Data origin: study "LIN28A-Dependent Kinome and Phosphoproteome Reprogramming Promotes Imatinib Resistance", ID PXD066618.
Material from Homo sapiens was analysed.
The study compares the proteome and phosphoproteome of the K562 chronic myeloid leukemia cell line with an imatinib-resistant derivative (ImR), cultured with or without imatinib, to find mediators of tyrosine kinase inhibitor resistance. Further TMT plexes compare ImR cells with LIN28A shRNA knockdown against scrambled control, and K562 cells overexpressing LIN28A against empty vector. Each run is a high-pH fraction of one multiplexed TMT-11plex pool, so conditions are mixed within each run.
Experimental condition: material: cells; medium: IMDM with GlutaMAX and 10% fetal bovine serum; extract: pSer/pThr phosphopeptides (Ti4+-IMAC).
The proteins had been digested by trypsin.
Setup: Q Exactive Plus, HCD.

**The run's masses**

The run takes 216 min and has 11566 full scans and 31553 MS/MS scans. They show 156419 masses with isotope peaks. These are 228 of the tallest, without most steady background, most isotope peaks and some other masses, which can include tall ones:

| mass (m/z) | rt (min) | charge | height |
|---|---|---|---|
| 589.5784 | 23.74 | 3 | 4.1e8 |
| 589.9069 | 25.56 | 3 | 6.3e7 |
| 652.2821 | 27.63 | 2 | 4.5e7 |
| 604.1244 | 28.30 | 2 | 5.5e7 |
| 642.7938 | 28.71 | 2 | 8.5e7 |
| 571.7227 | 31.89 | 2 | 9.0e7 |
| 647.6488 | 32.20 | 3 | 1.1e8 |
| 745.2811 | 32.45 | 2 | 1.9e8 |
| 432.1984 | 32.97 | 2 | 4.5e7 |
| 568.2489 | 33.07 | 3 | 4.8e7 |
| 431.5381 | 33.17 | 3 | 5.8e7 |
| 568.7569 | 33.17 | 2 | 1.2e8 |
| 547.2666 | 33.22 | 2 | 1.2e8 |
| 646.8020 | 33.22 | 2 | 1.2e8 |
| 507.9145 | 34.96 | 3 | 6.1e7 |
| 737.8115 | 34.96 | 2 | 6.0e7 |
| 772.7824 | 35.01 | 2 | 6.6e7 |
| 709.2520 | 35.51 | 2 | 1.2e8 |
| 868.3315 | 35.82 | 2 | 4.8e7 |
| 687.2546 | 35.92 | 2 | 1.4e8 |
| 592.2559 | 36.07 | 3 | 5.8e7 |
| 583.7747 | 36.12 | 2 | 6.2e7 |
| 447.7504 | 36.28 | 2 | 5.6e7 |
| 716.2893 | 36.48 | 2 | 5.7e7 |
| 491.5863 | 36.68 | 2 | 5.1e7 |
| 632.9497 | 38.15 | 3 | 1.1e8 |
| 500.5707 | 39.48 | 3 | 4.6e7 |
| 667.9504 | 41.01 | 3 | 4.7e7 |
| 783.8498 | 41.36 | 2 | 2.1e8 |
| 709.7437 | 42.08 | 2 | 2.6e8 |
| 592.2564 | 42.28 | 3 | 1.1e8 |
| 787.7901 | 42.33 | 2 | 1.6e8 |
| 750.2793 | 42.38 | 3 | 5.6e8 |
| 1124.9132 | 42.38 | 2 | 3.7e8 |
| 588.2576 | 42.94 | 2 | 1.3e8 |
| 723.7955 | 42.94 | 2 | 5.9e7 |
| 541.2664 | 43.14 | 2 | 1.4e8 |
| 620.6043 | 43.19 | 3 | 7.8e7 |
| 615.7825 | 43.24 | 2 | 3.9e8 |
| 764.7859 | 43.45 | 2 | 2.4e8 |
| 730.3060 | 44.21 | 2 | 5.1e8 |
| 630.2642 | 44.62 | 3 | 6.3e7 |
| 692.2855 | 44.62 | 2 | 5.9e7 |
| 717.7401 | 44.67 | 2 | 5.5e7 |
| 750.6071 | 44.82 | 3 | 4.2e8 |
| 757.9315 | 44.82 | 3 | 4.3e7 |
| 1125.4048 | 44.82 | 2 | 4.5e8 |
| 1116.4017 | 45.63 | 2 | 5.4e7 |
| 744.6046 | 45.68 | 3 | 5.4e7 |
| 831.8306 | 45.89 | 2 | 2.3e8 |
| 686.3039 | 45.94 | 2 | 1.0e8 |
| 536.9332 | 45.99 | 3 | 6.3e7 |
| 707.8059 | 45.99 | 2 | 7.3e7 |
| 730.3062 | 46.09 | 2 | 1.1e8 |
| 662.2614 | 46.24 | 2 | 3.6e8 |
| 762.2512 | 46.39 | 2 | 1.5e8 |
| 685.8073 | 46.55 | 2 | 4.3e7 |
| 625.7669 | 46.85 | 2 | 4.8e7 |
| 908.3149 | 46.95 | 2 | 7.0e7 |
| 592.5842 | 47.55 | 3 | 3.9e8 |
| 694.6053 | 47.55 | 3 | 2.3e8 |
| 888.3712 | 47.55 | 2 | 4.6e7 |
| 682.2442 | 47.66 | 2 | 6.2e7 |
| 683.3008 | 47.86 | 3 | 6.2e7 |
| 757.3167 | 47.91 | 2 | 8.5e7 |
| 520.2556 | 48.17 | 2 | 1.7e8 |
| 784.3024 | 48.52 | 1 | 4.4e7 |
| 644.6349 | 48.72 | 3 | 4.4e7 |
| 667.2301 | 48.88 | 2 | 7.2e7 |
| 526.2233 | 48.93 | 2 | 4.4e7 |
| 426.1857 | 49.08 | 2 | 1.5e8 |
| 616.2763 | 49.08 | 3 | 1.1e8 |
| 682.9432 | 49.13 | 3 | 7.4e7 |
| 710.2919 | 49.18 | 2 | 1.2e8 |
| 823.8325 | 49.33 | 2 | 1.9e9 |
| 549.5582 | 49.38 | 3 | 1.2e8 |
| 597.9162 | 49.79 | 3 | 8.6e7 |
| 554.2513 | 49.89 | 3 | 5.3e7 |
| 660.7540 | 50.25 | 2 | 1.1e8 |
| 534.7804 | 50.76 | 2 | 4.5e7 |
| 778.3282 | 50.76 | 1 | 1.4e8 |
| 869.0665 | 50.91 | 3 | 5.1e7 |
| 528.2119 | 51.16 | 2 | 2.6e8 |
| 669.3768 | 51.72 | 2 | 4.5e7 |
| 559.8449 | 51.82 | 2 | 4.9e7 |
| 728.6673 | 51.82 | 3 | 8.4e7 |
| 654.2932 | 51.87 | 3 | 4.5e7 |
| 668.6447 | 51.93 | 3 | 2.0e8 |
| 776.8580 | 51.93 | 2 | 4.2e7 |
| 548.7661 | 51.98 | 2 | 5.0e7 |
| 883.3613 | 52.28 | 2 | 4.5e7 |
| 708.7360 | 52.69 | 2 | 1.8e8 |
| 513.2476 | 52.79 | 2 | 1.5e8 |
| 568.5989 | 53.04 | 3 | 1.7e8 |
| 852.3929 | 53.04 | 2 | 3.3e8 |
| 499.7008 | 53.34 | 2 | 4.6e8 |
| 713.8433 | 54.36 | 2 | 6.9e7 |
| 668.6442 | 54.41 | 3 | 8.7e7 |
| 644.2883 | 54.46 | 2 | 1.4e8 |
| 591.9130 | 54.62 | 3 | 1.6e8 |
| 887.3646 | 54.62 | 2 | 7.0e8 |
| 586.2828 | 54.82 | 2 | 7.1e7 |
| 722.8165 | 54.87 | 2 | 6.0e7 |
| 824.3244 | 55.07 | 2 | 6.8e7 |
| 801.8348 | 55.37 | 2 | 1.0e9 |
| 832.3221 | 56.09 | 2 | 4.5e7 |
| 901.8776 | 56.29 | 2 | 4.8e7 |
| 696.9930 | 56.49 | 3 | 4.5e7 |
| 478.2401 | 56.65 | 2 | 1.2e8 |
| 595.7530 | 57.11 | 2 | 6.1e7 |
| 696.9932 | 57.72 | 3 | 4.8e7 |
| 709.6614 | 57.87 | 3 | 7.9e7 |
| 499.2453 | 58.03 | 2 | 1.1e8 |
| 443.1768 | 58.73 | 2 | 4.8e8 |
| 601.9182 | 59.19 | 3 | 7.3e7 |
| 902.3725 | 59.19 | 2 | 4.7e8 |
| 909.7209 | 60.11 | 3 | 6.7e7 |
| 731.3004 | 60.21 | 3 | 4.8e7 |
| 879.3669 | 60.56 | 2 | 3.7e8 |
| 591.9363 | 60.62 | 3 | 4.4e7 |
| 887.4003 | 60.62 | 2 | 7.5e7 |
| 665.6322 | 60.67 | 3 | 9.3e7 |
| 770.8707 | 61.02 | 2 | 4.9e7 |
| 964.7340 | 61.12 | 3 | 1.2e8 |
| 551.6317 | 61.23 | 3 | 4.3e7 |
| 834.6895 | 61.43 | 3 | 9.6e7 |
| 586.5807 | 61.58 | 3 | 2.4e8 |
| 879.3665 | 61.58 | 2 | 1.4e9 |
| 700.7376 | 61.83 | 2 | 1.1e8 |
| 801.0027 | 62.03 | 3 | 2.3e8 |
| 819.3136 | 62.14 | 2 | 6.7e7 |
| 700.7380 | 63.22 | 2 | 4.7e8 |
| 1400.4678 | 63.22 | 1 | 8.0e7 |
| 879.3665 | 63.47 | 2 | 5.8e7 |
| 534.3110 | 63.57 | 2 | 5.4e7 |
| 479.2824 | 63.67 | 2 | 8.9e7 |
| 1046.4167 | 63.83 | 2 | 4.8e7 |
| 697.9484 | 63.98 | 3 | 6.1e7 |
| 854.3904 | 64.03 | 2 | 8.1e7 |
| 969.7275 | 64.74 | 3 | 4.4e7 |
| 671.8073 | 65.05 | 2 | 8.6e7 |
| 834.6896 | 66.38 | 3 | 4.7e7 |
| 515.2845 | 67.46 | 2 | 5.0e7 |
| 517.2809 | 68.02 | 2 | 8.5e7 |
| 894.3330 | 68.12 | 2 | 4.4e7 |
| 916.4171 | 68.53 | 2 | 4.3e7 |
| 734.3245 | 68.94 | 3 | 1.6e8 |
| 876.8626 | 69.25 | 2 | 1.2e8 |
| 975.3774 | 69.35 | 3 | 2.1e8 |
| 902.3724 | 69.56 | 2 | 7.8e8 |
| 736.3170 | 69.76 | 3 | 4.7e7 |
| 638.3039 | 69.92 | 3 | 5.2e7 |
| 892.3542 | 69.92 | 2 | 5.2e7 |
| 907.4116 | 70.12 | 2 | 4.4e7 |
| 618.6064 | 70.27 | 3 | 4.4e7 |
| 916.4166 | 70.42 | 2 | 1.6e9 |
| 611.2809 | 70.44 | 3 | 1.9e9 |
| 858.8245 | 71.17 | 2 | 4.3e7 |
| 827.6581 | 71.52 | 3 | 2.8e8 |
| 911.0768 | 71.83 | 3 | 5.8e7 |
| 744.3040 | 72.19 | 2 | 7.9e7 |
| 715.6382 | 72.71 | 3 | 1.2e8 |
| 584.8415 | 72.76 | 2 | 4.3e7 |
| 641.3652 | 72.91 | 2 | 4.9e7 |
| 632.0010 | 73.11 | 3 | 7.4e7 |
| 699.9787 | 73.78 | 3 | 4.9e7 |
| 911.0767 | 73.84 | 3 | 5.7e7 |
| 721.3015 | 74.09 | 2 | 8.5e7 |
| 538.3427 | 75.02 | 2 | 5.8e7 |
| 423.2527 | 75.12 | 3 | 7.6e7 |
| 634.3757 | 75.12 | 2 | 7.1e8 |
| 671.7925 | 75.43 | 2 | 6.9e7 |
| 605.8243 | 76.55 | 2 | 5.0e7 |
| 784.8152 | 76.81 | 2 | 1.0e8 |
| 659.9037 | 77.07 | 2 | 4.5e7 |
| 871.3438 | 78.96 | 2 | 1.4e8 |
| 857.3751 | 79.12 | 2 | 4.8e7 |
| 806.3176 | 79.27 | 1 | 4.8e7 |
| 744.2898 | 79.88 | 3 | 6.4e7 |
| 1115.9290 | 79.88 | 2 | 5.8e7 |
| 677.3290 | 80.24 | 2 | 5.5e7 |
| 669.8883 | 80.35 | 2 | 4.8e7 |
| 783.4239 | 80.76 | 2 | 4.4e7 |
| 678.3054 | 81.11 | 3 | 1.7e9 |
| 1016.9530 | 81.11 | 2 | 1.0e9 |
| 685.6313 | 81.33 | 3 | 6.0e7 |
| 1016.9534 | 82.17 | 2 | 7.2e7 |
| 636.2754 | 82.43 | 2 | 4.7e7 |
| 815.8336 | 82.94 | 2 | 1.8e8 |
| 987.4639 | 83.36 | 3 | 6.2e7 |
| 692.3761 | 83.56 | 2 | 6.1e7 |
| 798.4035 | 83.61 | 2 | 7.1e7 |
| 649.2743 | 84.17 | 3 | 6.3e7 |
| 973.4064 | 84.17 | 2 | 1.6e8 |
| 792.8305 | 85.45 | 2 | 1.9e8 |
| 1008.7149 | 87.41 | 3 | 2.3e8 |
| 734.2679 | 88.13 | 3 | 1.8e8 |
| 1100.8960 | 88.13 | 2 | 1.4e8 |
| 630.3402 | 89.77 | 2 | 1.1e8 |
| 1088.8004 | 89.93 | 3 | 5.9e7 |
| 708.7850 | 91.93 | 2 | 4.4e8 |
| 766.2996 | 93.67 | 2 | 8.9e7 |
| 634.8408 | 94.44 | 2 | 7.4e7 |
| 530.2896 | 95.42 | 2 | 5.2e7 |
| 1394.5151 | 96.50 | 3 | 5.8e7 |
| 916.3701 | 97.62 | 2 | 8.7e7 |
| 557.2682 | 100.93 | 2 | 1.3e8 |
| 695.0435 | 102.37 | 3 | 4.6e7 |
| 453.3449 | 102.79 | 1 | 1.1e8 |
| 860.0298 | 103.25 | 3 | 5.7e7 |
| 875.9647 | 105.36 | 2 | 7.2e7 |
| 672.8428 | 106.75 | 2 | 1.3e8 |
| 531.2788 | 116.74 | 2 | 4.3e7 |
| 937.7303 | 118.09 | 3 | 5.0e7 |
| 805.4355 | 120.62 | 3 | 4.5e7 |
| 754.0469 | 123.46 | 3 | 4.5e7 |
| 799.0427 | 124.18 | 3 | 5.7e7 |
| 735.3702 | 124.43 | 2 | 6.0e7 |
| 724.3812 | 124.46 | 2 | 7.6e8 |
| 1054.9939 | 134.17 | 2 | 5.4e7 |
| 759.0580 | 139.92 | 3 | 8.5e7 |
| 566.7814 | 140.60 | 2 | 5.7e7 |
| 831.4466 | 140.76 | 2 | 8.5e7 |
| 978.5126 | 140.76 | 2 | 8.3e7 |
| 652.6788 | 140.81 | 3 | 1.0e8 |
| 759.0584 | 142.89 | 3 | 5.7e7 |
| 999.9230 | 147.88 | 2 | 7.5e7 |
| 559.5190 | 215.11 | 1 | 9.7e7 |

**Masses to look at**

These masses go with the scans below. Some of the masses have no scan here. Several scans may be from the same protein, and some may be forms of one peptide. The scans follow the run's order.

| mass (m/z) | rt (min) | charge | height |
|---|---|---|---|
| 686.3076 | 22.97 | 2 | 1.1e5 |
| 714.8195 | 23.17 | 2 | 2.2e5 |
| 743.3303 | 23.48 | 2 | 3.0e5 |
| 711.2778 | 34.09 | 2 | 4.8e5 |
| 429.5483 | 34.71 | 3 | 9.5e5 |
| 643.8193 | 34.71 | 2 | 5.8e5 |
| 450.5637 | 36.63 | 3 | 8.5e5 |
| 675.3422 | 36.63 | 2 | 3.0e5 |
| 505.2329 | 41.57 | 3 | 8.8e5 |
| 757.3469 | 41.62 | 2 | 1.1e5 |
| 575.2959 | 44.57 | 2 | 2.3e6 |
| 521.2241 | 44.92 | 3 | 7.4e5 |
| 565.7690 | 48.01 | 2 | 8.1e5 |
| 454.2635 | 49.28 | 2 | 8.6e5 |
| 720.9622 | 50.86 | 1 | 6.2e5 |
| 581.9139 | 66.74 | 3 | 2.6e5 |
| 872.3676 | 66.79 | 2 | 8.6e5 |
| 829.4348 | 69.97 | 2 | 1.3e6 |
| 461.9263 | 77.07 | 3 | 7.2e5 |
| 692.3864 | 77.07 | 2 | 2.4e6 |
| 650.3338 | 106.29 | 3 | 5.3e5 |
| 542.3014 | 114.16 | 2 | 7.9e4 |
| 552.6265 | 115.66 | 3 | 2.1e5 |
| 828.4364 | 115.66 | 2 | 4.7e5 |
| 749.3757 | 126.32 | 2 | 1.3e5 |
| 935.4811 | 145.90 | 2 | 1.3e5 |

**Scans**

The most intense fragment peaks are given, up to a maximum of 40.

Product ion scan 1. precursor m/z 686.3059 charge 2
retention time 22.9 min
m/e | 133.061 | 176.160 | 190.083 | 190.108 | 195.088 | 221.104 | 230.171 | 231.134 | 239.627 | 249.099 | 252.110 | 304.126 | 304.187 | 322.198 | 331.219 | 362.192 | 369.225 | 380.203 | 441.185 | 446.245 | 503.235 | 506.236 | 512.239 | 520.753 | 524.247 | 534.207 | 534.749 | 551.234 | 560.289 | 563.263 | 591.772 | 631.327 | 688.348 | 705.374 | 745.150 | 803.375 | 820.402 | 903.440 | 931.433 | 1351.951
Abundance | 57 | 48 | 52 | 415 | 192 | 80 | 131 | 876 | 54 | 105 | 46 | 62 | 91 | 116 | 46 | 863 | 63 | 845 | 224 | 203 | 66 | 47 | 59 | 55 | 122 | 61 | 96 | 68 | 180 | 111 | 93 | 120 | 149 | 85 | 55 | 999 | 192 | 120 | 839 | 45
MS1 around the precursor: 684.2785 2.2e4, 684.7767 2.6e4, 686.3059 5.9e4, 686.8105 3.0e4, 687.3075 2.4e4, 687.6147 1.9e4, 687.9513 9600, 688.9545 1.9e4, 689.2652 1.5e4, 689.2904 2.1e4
Call: [TMT6plex]-TDNAGDQHGGGGG [99%]
Interpreted peaks:
133.061,y2
190.083,y3
304.126,y5
441.185,y6
331.219,b1
446.245,b2
560.289,b3
631.327,b4
688.348,b5
803.375,b6
931.433,b7
534.749,b8^2+
563.263,b9^2+
591.772,b10^2+
903.440,a7
252.110,internal HGG
230.171,tag ion

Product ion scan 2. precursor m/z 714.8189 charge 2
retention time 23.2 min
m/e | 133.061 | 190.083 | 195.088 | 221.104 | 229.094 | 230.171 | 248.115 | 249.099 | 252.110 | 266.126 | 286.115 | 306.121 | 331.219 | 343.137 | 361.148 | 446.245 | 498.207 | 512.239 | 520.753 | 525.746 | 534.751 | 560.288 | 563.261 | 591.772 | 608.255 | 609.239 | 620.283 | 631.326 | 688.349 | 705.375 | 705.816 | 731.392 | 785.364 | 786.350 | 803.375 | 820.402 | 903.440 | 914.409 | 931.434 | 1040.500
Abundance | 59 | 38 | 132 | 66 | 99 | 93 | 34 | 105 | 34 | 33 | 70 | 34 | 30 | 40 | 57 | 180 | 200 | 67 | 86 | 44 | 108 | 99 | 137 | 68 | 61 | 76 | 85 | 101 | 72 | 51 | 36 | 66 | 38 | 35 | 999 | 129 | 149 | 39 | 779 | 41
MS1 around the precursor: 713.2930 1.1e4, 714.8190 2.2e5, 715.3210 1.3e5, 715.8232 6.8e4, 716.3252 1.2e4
Against scan 1, this peptide measures about 57.03 Da heavier. Recurring here: that scan's b5, b6, b7, b8^2+, b9^2+, b10^2+, y2 and y3. Shifted by that mass: scan 1's y5 to 361.148 (y6 here), y6 to 498.207 (y7 here).
Call: [TMT6plex]-TDNAGDQHGGGGGG [99%]
Interpreted peaks:
133.061,y2
190.083,y3
361.148,y6
498.207,y7
331.219,b1
446.245,b2
560.288,b3
631.326,b4
688.349,b5
803.375,b6
931.434,b7
534.751,b8^2+
563.261,b9^2+
591.772,b10^2+
620.283,b11^2+
229.094,y4-H2O
609.239,y8-NH3
785.364,b6-H2O
786.350,b6-NH3
914.409,b7-NH3
525.746,b8-H2O^2+
903.440,a7
705.816,precursor-H2O^2+
195.088,internal HG
252.110,internal HGG
266.126,internal QH
230.171,tag ion

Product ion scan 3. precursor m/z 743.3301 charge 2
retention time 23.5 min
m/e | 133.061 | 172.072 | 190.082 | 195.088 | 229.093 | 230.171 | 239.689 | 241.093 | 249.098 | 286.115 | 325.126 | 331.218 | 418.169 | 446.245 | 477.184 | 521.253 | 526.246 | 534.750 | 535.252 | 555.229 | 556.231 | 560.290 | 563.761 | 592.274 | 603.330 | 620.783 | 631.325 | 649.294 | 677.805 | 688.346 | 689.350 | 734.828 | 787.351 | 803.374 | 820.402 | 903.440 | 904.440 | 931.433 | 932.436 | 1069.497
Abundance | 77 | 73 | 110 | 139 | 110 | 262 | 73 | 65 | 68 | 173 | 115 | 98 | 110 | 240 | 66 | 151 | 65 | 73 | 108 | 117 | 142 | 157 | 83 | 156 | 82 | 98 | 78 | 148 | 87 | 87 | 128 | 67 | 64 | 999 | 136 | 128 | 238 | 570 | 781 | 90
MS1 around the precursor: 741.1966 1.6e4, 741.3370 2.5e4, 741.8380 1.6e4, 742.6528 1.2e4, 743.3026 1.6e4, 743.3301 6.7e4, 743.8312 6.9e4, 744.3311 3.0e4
Compared with scan 2, the neutral mass is about 57.02 Da heavier. The peaks in common include that scan's b3, b4, b5, b6, b7, b8^2+, y2 and y3. Moved by the same mass: that scan's y6 to 418.169 (y7 here), y7 to 555.229 (y8 here).
Call: [TMT6plex]-TDNAGDQHGGGGGGG [99%]
Interpreted peaks:
133.061,y2
190.082,y3
418.169,y7
555.229,y8
331.218,b1
446.245,b2
560.290,b3
631.325,b4
688.346,b5
803.374,b6
931.433,b7
534.750,b8^2+
172.072,y3-H2O
229.093,y4-H2O
603.330,a4
903.440,a7
195.088,internal HG
230.171,tag ion

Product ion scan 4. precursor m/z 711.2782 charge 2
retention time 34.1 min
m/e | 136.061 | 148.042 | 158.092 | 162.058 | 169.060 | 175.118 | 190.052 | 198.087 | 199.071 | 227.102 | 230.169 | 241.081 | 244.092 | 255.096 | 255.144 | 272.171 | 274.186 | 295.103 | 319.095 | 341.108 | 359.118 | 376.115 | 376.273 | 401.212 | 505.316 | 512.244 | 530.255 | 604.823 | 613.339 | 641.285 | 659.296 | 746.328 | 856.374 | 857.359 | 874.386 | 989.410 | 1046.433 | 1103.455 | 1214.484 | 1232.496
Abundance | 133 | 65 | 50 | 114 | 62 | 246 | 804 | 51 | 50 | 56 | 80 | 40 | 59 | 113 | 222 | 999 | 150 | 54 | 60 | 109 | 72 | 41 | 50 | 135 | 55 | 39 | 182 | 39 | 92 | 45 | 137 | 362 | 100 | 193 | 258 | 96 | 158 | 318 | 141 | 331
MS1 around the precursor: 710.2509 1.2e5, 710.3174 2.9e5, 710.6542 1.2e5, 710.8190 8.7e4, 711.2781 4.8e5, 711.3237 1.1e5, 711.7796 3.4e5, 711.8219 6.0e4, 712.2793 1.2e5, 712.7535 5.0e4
Call: [Acetyl]-M[Oxidation]EGGDQSEEEPR [99%]
Interpreted peaks:
175.118,y1
272.171,y2
401.212,y3
530.255,y4
659.296,y5
746.328,y6
874.386,y7
989.410,y8
1046.433,y9
1103.455,y10
1232.496,y11
190.052,b1
319.095,b2
376.115,b3
158.092,y1-NH3
255.144,y2-NH3
512.244,y4-H2O
641.285,y5-H2O
856.374,y7-H2O
857.359,y7-NH3
1214.484,y11-H2O
255.096,b2-CH4SO
162.058,a1
227.102,internal EP
244.092,internal DQ
359.118,internal EGGD

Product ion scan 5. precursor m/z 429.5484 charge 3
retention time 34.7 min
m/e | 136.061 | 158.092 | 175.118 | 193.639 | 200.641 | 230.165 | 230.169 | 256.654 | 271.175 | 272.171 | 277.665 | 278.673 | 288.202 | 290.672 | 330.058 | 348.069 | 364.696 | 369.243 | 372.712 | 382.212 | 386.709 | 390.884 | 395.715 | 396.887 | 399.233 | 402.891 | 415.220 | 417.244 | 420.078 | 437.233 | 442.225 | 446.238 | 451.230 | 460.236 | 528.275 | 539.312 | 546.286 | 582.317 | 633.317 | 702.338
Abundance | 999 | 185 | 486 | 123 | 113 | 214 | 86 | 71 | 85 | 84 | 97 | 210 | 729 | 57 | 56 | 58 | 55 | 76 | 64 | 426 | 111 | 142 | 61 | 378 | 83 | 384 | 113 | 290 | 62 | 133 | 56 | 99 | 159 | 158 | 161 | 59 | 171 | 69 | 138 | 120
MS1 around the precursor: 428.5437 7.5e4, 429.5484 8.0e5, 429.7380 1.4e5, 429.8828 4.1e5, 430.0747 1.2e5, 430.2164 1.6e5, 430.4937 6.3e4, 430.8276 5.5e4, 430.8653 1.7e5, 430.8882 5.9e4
Call: [TMT6plex]-RTS[Phospho]SEELR [90%] or [TMT6plex]-RT[Phospho]SSEELR [10%]
The fragments leave the site open.
Interpreted peaks, taking the likeliest candidate:
175.118,y1
288.202,y2
417.244,y3
546.286,y4
633.317,y5
193.639,b1^2+
158.092,y1-NH3
271.175,y2-NH3
399.233,y3-H2O
528.275,y4-H2O
702.338,y6-H3PO4
278.673,b3-H3PO4^2+
386.709,b5-H3PO4^2+
451.230,b6-H3PO4^2+
396.887,precursor-H3PO4^3+
230.169,tag ion

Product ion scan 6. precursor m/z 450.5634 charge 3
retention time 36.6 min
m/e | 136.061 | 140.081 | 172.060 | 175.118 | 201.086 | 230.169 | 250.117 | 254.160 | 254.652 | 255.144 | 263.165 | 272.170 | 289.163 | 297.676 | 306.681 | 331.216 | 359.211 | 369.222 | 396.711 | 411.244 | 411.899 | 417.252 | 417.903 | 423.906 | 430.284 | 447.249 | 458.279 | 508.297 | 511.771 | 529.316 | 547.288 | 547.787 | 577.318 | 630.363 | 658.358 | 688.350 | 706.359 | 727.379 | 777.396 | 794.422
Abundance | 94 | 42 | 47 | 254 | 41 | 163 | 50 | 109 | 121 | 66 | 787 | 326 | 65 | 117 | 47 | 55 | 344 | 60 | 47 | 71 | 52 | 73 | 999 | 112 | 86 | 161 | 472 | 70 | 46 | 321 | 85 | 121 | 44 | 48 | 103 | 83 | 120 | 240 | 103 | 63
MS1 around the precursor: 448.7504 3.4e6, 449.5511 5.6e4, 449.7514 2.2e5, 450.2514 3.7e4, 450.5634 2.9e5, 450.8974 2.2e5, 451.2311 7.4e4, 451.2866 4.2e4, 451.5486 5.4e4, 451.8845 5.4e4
Call: [TMT6plex]-EVAES[Phospho]PRPR [99%]
Interpreted peaks:
175.118,y1
272.170,y2
263.165,y4^2+
359.211,b1
458.279,b2
529.316,b3
658.358,b4
254.160,y2-H2O
255.144,y2-NH3
411.244,y3-NH3
508.297,y4-NH3
254.652,y4-NH3^2+
297.676,y5-H3PO4^2+
794.422,y7-H3PO4
447.249,y8-H3PO4^2+
727.379,b5-H3PO4
331.216,a1
430.284,a2
630.363,a4
417.903,precursor-H3PO4^3+
201.086,internal AE
230.169,tag ion

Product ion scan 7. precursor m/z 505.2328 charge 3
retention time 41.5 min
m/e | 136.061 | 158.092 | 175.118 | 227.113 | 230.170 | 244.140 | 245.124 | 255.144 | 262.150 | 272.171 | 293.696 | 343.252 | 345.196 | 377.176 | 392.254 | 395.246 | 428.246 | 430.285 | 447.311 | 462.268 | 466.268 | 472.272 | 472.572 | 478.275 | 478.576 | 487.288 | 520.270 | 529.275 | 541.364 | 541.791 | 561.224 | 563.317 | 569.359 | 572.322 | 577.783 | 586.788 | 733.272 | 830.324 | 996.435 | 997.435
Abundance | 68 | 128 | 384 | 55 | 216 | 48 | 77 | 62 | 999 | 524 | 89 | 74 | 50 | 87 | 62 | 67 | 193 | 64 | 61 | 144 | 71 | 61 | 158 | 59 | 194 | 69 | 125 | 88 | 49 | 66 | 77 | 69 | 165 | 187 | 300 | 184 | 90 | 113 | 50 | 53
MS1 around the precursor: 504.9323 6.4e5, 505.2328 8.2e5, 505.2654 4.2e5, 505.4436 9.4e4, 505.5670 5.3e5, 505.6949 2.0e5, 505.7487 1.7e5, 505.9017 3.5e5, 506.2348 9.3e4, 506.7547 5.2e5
Call: [TMT6plex]-ISRPGDS[Phospho]DDSR [99%]
Interpreted peaks:
175.118,y1
262.150,y2
377.176,y3
343.252,b1
430.285,b2
293.696,b3^2+
428.246,b6^2+
158.092,y1-NH3
244.140,y2-H2O
245.124,y2-NH3
561.224,y5-H3PO4
733.272,y7-H3PO4
830.324,y8-H3PO4
569.359,b3-NH3
520.270,b8-H3PO4^2+
577.783,b9-H3PO4^2+
472.572,precursor-H3PO4^3+
230.170,tag ion

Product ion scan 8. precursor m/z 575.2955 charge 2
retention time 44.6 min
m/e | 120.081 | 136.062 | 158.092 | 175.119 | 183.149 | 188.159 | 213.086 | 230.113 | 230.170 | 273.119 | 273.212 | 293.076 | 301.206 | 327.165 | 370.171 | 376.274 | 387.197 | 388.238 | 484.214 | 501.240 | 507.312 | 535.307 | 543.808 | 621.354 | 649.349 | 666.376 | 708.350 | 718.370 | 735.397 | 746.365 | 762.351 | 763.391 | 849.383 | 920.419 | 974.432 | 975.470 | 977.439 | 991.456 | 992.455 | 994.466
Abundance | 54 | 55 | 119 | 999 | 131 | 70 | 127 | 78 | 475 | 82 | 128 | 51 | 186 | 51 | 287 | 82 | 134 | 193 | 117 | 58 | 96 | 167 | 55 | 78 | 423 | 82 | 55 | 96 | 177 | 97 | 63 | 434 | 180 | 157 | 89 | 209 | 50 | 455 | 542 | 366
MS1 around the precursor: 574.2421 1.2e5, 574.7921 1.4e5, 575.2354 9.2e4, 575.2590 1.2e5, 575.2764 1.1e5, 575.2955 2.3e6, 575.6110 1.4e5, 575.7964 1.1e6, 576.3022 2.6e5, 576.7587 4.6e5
Call: [TMT6plex]-ASFNNPDR [99%]
Interpreted peaks:
175.119,y1
387.197,y3
501.240,y4
762.351,y6
849.383,y7
301.206,b1
388.238,b2
535.307,b3
649.349,b4
763.391,b5
975.470,b7
158.092,y1-NH3
273.119,y2-NH3
370.171,y3-NH3
484.214,y4-NH3
746.365,b5-NH3
273.212,a1
507.312,a3
621.354,a4
735.397,a5
213.086,internal PD
120.081,immonium F
230.170,tag ion

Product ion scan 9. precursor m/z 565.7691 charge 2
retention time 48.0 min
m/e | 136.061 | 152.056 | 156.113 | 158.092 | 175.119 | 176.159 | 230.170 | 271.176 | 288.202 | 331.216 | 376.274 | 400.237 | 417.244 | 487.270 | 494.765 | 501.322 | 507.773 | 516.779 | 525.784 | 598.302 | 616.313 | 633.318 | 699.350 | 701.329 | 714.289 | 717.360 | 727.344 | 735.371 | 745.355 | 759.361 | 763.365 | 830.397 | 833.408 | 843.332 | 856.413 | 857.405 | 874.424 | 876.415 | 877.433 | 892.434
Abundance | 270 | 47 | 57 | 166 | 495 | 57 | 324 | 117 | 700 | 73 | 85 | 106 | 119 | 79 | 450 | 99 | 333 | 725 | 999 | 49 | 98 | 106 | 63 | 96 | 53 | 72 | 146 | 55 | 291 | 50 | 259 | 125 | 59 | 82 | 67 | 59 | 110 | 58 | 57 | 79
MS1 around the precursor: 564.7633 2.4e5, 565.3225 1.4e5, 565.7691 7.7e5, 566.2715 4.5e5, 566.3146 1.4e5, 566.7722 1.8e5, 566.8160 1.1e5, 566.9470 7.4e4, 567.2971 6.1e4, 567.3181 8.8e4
Compared with scan 5, this peptide measures about 156.10 Da lighter. Shared peaks include that scan's y1, y2, y3 and y5.
Call: [TMT6plex]-TS[Phospho]SEELR [95%]
Interpreted peaks:
175.119,y1
288.202,y2
417.244,y3
633.318,y5
331.216,b1
714.289,b4
843.332,b5
158.092,y1-NH3
271.176,y2-NH3
400.237,b2-H3PO4
487.270,b3-H3PO4
616.313,b4-H3PO4
745.355,b5-H3PO4
516.779,precursor-H3PO4^2+
230.170,tag ion

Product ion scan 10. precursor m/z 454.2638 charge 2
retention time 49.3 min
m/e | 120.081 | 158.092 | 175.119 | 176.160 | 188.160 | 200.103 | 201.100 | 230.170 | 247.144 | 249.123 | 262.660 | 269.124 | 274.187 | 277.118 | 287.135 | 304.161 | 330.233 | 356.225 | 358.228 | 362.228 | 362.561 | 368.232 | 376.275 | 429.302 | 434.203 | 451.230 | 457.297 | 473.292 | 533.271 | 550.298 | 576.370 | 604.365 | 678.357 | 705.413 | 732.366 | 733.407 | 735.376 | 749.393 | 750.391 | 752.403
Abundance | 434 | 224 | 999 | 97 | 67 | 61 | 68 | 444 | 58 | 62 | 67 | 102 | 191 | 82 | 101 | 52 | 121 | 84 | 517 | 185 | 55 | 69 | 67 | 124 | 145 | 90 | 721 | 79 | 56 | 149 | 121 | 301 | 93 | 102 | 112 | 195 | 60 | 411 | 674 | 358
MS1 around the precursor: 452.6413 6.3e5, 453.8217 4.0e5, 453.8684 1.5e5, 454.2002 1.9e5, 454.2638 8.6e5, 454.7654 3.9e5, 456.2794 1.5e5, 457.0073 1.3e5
Call: none found

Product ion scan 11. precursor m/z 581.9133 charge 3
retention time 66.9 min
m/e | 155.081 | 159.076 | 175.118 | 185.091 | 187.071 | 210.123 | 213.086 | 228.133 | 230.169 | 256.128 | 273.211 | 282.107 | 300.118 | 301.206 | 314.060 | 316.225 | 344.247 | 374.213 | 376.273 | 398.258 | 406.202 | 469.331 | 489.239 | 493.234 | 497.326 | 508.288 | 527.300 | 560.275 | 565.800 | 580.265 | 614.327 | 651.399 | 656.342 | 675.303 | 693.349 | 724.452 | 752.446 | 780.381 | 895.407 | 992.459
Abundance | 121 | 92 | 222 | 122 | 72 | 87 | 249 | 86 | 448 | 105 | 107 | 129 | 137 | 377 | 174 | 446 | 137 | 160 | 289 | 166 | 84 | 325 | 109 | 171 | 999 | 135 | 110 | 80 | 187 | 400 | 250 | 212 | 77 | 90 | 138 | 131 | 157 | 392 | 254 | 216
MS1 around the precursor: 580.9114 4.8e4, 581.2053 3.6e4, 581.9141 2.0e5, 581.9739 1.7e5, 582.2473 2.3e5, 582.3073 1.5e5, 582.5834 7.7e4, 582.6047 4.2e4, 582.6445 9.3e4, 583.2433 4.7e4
Call: [TMT6plex]-IS[Phospho]DEEADDADAAGR [90%]
Interpreted peaks:
175.118,y1
374.213,y4
489.239,y5
560.275,y6
675.303,y7
527.300,b3-H3PO4
656.342,b4-H3PO4
230.169,tag ion

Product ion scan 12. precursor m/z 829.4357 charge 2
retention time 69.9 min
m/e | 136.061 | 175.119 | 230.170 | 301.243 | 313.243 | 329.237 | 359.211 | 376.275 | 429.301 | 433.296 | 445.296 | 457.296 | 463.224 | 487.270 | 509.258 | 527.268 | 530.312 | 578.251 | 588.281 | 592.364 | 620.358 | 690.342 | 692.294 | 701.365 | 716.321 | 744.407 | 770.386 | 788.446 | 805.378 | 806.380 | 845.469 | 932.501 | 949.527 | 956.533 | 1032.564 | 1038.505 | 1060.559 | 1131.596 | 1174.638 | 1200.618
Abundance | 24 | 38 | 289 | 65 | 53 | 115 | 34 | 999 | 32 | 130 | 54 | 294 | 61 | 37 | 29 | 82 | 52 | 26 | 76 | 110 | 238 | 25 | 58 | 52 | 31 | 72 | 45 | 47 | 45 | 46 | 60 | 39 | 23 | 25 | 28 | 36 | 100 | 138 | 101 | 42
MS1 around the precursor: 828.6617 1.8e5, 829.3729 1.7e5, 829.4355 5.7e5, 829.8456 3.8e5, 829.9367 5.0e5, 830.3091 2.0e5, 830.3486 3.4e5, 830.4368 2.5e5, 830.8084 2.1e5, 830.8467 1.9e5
Call: no reliable match

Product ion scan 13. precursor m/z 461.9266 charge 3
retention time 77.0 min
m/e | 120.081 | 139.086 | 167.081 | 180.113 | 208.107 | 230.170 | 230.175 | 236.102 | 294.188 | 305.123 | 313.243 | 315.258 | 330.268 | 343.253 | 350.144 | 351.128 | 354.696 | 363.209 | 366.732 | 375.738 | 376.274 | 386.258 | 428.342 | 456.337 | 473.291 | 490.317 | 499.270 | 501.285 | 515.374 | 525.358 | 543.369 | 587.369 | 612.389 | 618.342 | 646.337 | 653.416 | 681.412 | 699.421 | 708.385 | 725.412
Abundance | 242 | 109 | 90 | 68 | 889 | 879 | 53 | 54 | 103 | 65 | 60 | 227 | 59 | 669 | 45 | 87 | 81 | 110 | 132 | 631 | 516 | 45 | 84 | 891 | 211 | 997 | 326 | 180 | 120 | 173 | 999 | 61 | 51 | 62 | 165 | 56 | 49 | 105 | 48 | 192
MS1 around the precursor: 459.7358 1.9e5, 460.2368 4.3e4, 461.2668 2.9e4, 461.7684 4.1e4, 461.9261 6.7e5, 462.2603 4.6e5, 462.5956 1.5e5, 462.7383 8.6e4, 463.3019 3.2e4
Call: [TMT6plex]-IISSS[Phospho]PNK[TMT6plex] [80%] or [TMT6plex]-IISS[Phospho]SPNK[TMT6plex] [10%] or [TMT6plex]-IIS[Phospho]SSPNK[TMT6plex] [5%]
The fragments leave the site open.
Interpreted peaks, taking the likeliest candidate:
376.274,y1
490.317,y2
587.369,y3
294.188,y3^2+
343.253,b1
456.337,b2
543.369,b3
473.291,y2-NH3
525.358,b3-H2O
612.389,b4-H2O
699.421,b5-H3PO4
315.258,a1
428.342,a2
515.374,a3
230.170,tag ion

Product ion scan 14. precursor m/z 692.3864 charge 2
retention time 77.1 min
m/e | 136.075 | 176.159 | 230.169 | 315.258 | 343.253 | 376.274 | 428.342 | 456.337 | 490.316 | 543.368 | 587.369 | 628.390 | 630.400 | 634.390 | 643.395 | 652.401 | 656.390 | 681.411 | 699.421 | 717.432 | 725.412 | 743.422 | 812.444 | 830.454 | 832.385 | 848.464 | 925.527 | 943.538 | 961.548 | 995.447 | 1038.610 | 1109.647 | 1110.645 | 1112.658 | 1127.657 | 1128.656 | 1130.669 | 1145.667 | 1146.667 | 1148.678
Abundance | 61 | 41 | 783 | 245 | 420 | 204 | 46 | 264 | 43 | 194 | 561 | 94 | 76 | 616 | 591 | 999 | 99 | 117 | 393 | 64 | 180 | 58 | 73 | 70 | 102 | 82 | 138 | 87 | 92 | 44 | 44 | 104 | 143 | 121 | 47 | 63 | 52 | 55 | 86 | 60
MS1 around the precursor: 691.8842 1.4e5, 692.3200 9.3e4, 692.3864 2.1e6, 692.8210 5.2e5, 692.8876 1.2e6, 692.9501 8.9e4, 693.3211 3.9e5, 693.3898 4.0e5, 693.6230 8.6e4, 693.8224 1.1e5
Call: [TMT6plex]-IISSS[Phospho]PNK[TMT6plex] [99%]
Interpreted peaks:
376.274,y1
490.316,y2
587.369,y3
343.253,b1
456.337,b2
543.368,b3
630.400,b4
656.390,y4-H3PO4
743.422,y5-H3PO4
830.454,y6-H3PO4
943.538,y7-H3PO4
699.421,b5-H3PO4
315.258,a1
428.342,a2
643.395,precursor-H3PO4^2+
230.169,tag ion

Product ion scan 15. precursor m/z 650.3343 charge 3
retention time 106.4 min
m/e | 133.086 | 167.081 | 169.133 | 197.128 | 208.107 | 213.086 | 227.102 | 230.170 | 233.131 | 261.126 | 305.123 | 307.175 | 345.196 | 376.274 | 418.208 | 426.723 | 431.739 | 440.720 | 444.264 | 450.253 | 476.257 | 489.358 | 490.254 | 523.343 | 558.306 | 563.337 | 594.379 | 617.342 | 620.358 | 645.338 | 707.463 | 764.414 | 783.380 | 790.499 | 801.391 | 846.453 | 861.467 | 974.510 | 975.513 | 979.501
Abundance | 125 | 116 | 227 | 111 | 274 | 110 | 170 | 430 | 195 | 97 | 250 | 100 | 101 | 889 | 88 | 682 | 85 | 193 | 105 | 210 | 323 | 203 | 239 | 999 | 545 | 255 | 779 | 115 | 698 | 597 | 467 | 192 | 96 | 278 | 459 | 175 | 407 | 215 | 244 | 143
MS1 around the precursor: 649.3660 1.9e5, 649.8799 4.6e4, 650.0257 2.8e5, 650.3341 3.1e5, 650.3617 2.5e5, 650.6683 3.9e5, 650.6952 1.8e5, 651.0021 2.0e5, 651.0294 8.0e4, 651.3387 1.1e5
Call: [TMT6plex]-DVNSSS[Phospho]PVM[Oxidation]LAFK[TMT6plex] [75%] or [TMT6plex]-DVNSS[Phospho]SPVM[Oxidation]LAFK[TMT6plex] [25%]
The fragments leave the site open.
Interpreted peaks, taking the likeliest candidate:
376.274,y1
523.343,y2
594.379,y3
707.463,y4
345.196,b1
444.264,b2
558.306,b3
645.338,b4
790.499,y5-CH4SO
801.391,b6-H3PO4
617.342,a4
169.133,internal PV-CO
197.128,internal PV
233.131,internal M[Oxidation]L-CO
261.126,internal M[Oxidation]L
230.170,tag ion

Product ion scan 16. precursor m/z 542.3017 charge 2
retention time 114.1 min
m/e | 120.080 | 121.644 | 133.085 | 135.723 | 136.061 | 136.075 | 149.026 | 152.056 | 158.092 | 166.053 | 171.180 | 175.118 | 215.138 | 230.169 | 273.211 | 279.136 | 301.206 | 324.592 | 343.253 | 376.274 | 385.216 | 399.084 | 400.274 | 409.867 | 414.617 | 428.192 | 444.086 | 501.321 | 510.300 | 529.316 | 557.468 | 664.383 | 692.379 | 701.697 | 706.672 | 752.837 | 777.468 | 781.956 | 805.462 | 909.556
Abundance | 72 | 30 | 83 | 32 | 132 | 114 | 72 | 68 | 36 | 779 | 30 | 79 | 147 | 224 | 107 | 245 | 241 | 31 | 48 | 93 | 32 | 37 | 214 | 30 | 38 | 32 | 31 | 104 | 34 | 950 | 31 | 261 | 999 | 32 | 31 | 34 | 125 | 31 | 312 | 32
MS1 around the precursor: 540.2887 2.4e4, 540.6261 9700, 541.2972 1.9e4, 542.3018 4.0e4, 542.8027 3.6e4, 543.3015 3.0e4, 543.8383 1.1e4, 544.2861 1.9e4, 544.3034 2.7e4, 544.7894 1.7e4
Call: [TMT6plex]-AVEYLLM[Oxidation] [99%]
Interpreted peaks:
166.053,y1
279.136,y2
301.206,b1
400.274,b2
529.316,b3
692.379,b4
805.462,b5
215.138,y2-CH4SO
273.211,a1
501.321,a3
664.383,a4
777.468,a5
510.300,precursor-CH4SO^2+
136.075,immonium Y
230.169,tag ion

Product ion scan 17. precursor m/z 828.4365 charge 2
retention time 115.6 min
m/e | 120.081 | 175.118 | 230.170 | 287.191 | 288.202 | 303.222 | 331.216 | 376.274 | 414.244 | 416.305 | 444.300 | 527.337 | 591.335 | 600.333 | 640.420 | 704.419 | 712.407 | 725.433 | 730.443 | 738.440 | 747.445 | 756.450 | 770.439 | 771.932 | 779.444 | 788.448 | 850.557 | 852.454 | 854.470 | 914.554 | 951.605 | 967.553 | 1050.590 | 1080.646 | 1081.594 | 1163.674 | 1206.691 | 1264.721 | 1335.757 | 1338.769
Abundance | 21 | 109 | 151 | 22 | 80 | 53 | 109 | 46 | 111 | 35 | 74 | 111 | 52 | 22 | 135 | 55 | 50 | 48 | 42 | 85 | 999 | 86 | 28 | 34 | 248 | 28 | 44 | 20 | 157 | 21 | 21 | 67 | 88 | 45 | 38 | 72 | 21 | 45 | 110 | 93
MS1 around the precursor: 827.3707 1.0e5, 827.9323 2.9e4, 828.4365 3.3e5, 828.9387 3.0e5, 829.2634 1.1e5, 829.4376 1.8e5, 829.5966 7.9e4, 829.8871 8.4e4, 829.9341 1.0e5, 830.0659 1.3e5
Call: [TMT6plex]-TLM[Oxidation]LPLTEGS[Phospho]LR [95%]
Interpreted peaks:
175.118,y1
288.202,y2
331.216,b1
444.300,b2
591.335,b3
704.419,b4
914.554,b6
414.244,y4-H3PO4
854.470,y8-H3PO4
967.553,y9-H3PO4
527.337,b3-CH4SO
640.420,b4-CH4SO
850.557,b6-CH4SO
951.605,b7-CH4SO
1080.646,b8-CH4SO
303.222,a1
416.305,a2
779.444,precursor-H3PO4^2+
230.170,tag ion

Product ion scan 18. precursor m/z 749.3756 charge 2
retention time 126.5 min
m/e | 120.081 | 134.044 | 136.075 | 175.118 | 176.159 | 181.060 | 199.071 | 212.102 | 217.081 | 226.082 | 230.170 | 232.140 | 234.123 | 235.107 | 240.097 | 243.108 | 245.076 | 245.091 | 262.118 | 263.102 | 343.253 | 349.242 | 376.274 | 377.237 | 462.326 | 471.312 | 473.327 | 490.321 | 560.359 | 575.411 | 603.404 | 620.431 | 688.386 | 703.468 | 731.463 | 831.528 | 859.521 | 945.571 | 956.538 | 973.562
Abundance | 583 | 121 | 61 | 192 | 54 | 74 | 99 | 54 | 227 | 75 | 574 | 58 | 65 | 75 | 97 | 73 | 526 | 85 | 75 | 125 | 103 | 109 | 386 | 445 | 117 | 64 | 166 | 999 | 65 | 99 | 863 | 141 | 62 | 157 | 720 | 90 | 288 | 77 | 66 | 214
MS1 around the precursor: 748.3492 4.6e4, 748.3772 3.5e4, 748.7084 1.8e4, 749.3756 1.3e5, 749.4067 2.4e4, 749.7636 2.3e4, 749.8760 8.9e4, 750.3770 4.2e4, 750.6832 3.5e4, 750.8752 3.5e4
Call: [TMT6plex]-FLLQQNFDED [99%]
Interpreted peaks:
134.044,y1
377.237,b1
490.321,b2
603.404,b3
731.463,b4
859.521,b5
973.562,b6
245.076,y2-H2O
956.538,b6-NH3
349.242,a1
462.326,a2
575.411,a3
703.468,a4
831.528,a5
945.571,a6
234.123,internal NF-CO
235.107,internal FD-CO
243.108,internal QN
262.118,internal NF
263.102,internal FD
120.081,immonium F
230.170,tag ion

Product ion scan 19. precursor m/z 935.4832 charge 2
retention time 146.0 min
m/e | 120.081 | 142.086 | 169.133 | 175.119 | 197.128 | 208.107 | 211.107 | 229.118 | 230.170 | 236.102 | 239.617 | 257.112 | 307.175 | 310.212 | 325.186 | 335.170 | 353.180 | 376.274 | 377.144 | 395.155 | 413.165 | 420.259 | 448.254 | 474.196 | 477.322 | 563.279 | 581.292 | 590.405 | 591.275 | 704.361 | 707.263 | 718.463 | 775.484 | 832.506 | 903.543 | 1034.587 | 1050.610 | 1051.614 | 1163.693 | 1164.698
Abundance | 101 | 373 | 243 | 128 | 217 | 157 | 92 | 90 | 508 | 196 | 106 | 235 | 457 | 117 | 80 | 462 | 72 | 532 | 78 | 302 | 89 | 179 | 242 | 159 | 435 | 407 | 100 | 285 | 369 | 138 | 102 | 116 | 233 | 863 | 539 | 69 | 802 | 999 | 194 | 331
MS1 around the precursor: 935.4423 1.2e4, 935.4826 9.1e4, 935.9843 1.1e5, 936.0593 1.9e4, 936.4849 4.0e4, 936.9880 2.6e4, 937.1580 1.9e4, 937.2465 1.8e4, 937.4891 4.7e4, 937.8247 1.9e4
Call: none found

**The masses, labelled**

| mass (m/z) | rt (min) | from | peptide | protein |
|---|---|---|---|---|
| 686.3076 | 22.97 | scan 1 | [TMT6plex]-TDNAGDQHGGGGG | HNRNPL |
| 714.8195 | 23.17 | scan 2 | [TMT6plex]-TDNAGDQHGGGGGG | HNRNPL |
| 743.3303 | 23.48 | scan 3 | [TMT6plex]-TDNAGDQHGGGGGGG | HNRNPL |
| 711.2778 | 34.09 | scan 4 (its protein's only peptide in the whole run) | [Acetyl]-M[Oxidation]EGGDQSEEEPR | KEL (rests on one peptide) |
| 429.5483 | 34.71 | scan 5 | [TMT6plex]-RTS[Phospho]SEELR (site uncertain) | SLAIN2 |
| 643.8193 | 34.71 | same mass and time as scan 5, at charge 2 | [TMT6plex]-RTS[Phospho]SEELR (site uncertain) | SLAIN2 |
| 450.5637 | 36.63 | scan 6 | [TMT6plex]-EVAES[Phospho]PRPR | PHLDB1 |
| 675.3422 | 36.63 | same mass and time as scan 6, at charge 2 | [TMT6plex]-EVAES[Phospho]PRPR | PHLDB1 |
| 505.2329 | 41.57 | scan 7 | [TMT6plex]-ISRPGDS[Phospho]DDSR | HNRNPL |
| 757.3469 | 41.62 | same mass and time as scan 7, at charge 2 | [TMT6plex]-ISRPGDS[Phospho]DDSR | HNRNPL |
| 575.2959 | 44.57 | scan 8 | [TMT6plex]-ASFNNPDR | RAD23B |
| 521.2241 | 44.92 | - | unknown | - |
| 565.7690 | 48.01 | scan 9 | [TMT6plex]-TS[Phospho]SEELR | SLAIN2 |
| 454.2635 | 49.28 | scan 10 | unknown | - |
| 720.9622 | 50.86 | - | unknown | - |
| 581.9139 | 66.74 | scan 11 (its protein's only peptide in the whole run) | [TMT6plex]-IS[Phospho]DEEADDADAAGR | CHD7 (rests on one peptide) |
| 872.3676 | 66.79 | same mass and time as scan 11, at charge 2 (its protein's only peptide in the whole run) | [TMT6plex]-IS[Phospho]DEEADDADAAGR | CHD7 (rests on one peptide) |
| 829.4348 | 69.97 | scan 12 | unknown | - |
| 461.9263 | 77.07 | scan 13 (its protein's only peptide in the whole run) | [TMT6plex]-IISSS[Phospho]PNK[TMT6plex] (site uncertain) | ZNF507 (rests on one peptide) |
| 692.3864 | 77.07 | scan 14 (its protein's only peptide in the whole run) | [TMT6plex]-IISSS[Phospho]PNK[TMT6plex] | ZNF507 (rests on one peptide) |
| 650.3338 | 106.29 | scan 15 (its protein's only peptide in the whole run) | [TMT6plex]-DVNSSS[Phospho]PVM[Oxidation]LAFK[TMT6plex] (site uncertain) | TSNAX (rests on one peptide) |
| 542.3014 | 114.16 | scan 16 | [TMT6plex]-AVEYLLM[Oxidation] | RAD23B |
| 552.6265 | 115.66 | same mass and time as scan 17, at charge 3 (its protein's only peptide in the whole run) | [TMT6plex]-TLM[Oxidation]LPLTEGS[Phospho]LR | MIGA2 (rests on one peptide) |
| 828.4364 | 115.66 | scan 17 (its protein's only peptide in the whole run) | [TMT6plex]-TLM[Oxidation]LPLTEGS[Phospho]LR | MIGA2 (rests on one peptide) |
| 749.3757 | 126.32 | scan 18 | [TMT6plex]-FLLQQNFDED | RAD23B |
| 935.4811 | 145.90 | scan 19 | unknown | - |

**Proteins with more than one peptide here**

- Scans 1, 2, 3 and 7: 4 peptides of Heterogeneous nuclear ribonucleoprotein L (HNRNPL, P14866). These scans cover residues 63-77 and 179-189 of its 589 residues.
- Scans 5 and 9: 2 peptides of SLAIN motif-containing protein 2 (SLAIN2, Q9P270). These scans cover residues 85-92 of its 581 residues.
- Scans 8, 16 and 18: 3 peptides of UV excision repair protein RAD23 homolog B (RAD23B, P54727). These scans cover residues 213-227 and 400-409 of its 409 residues.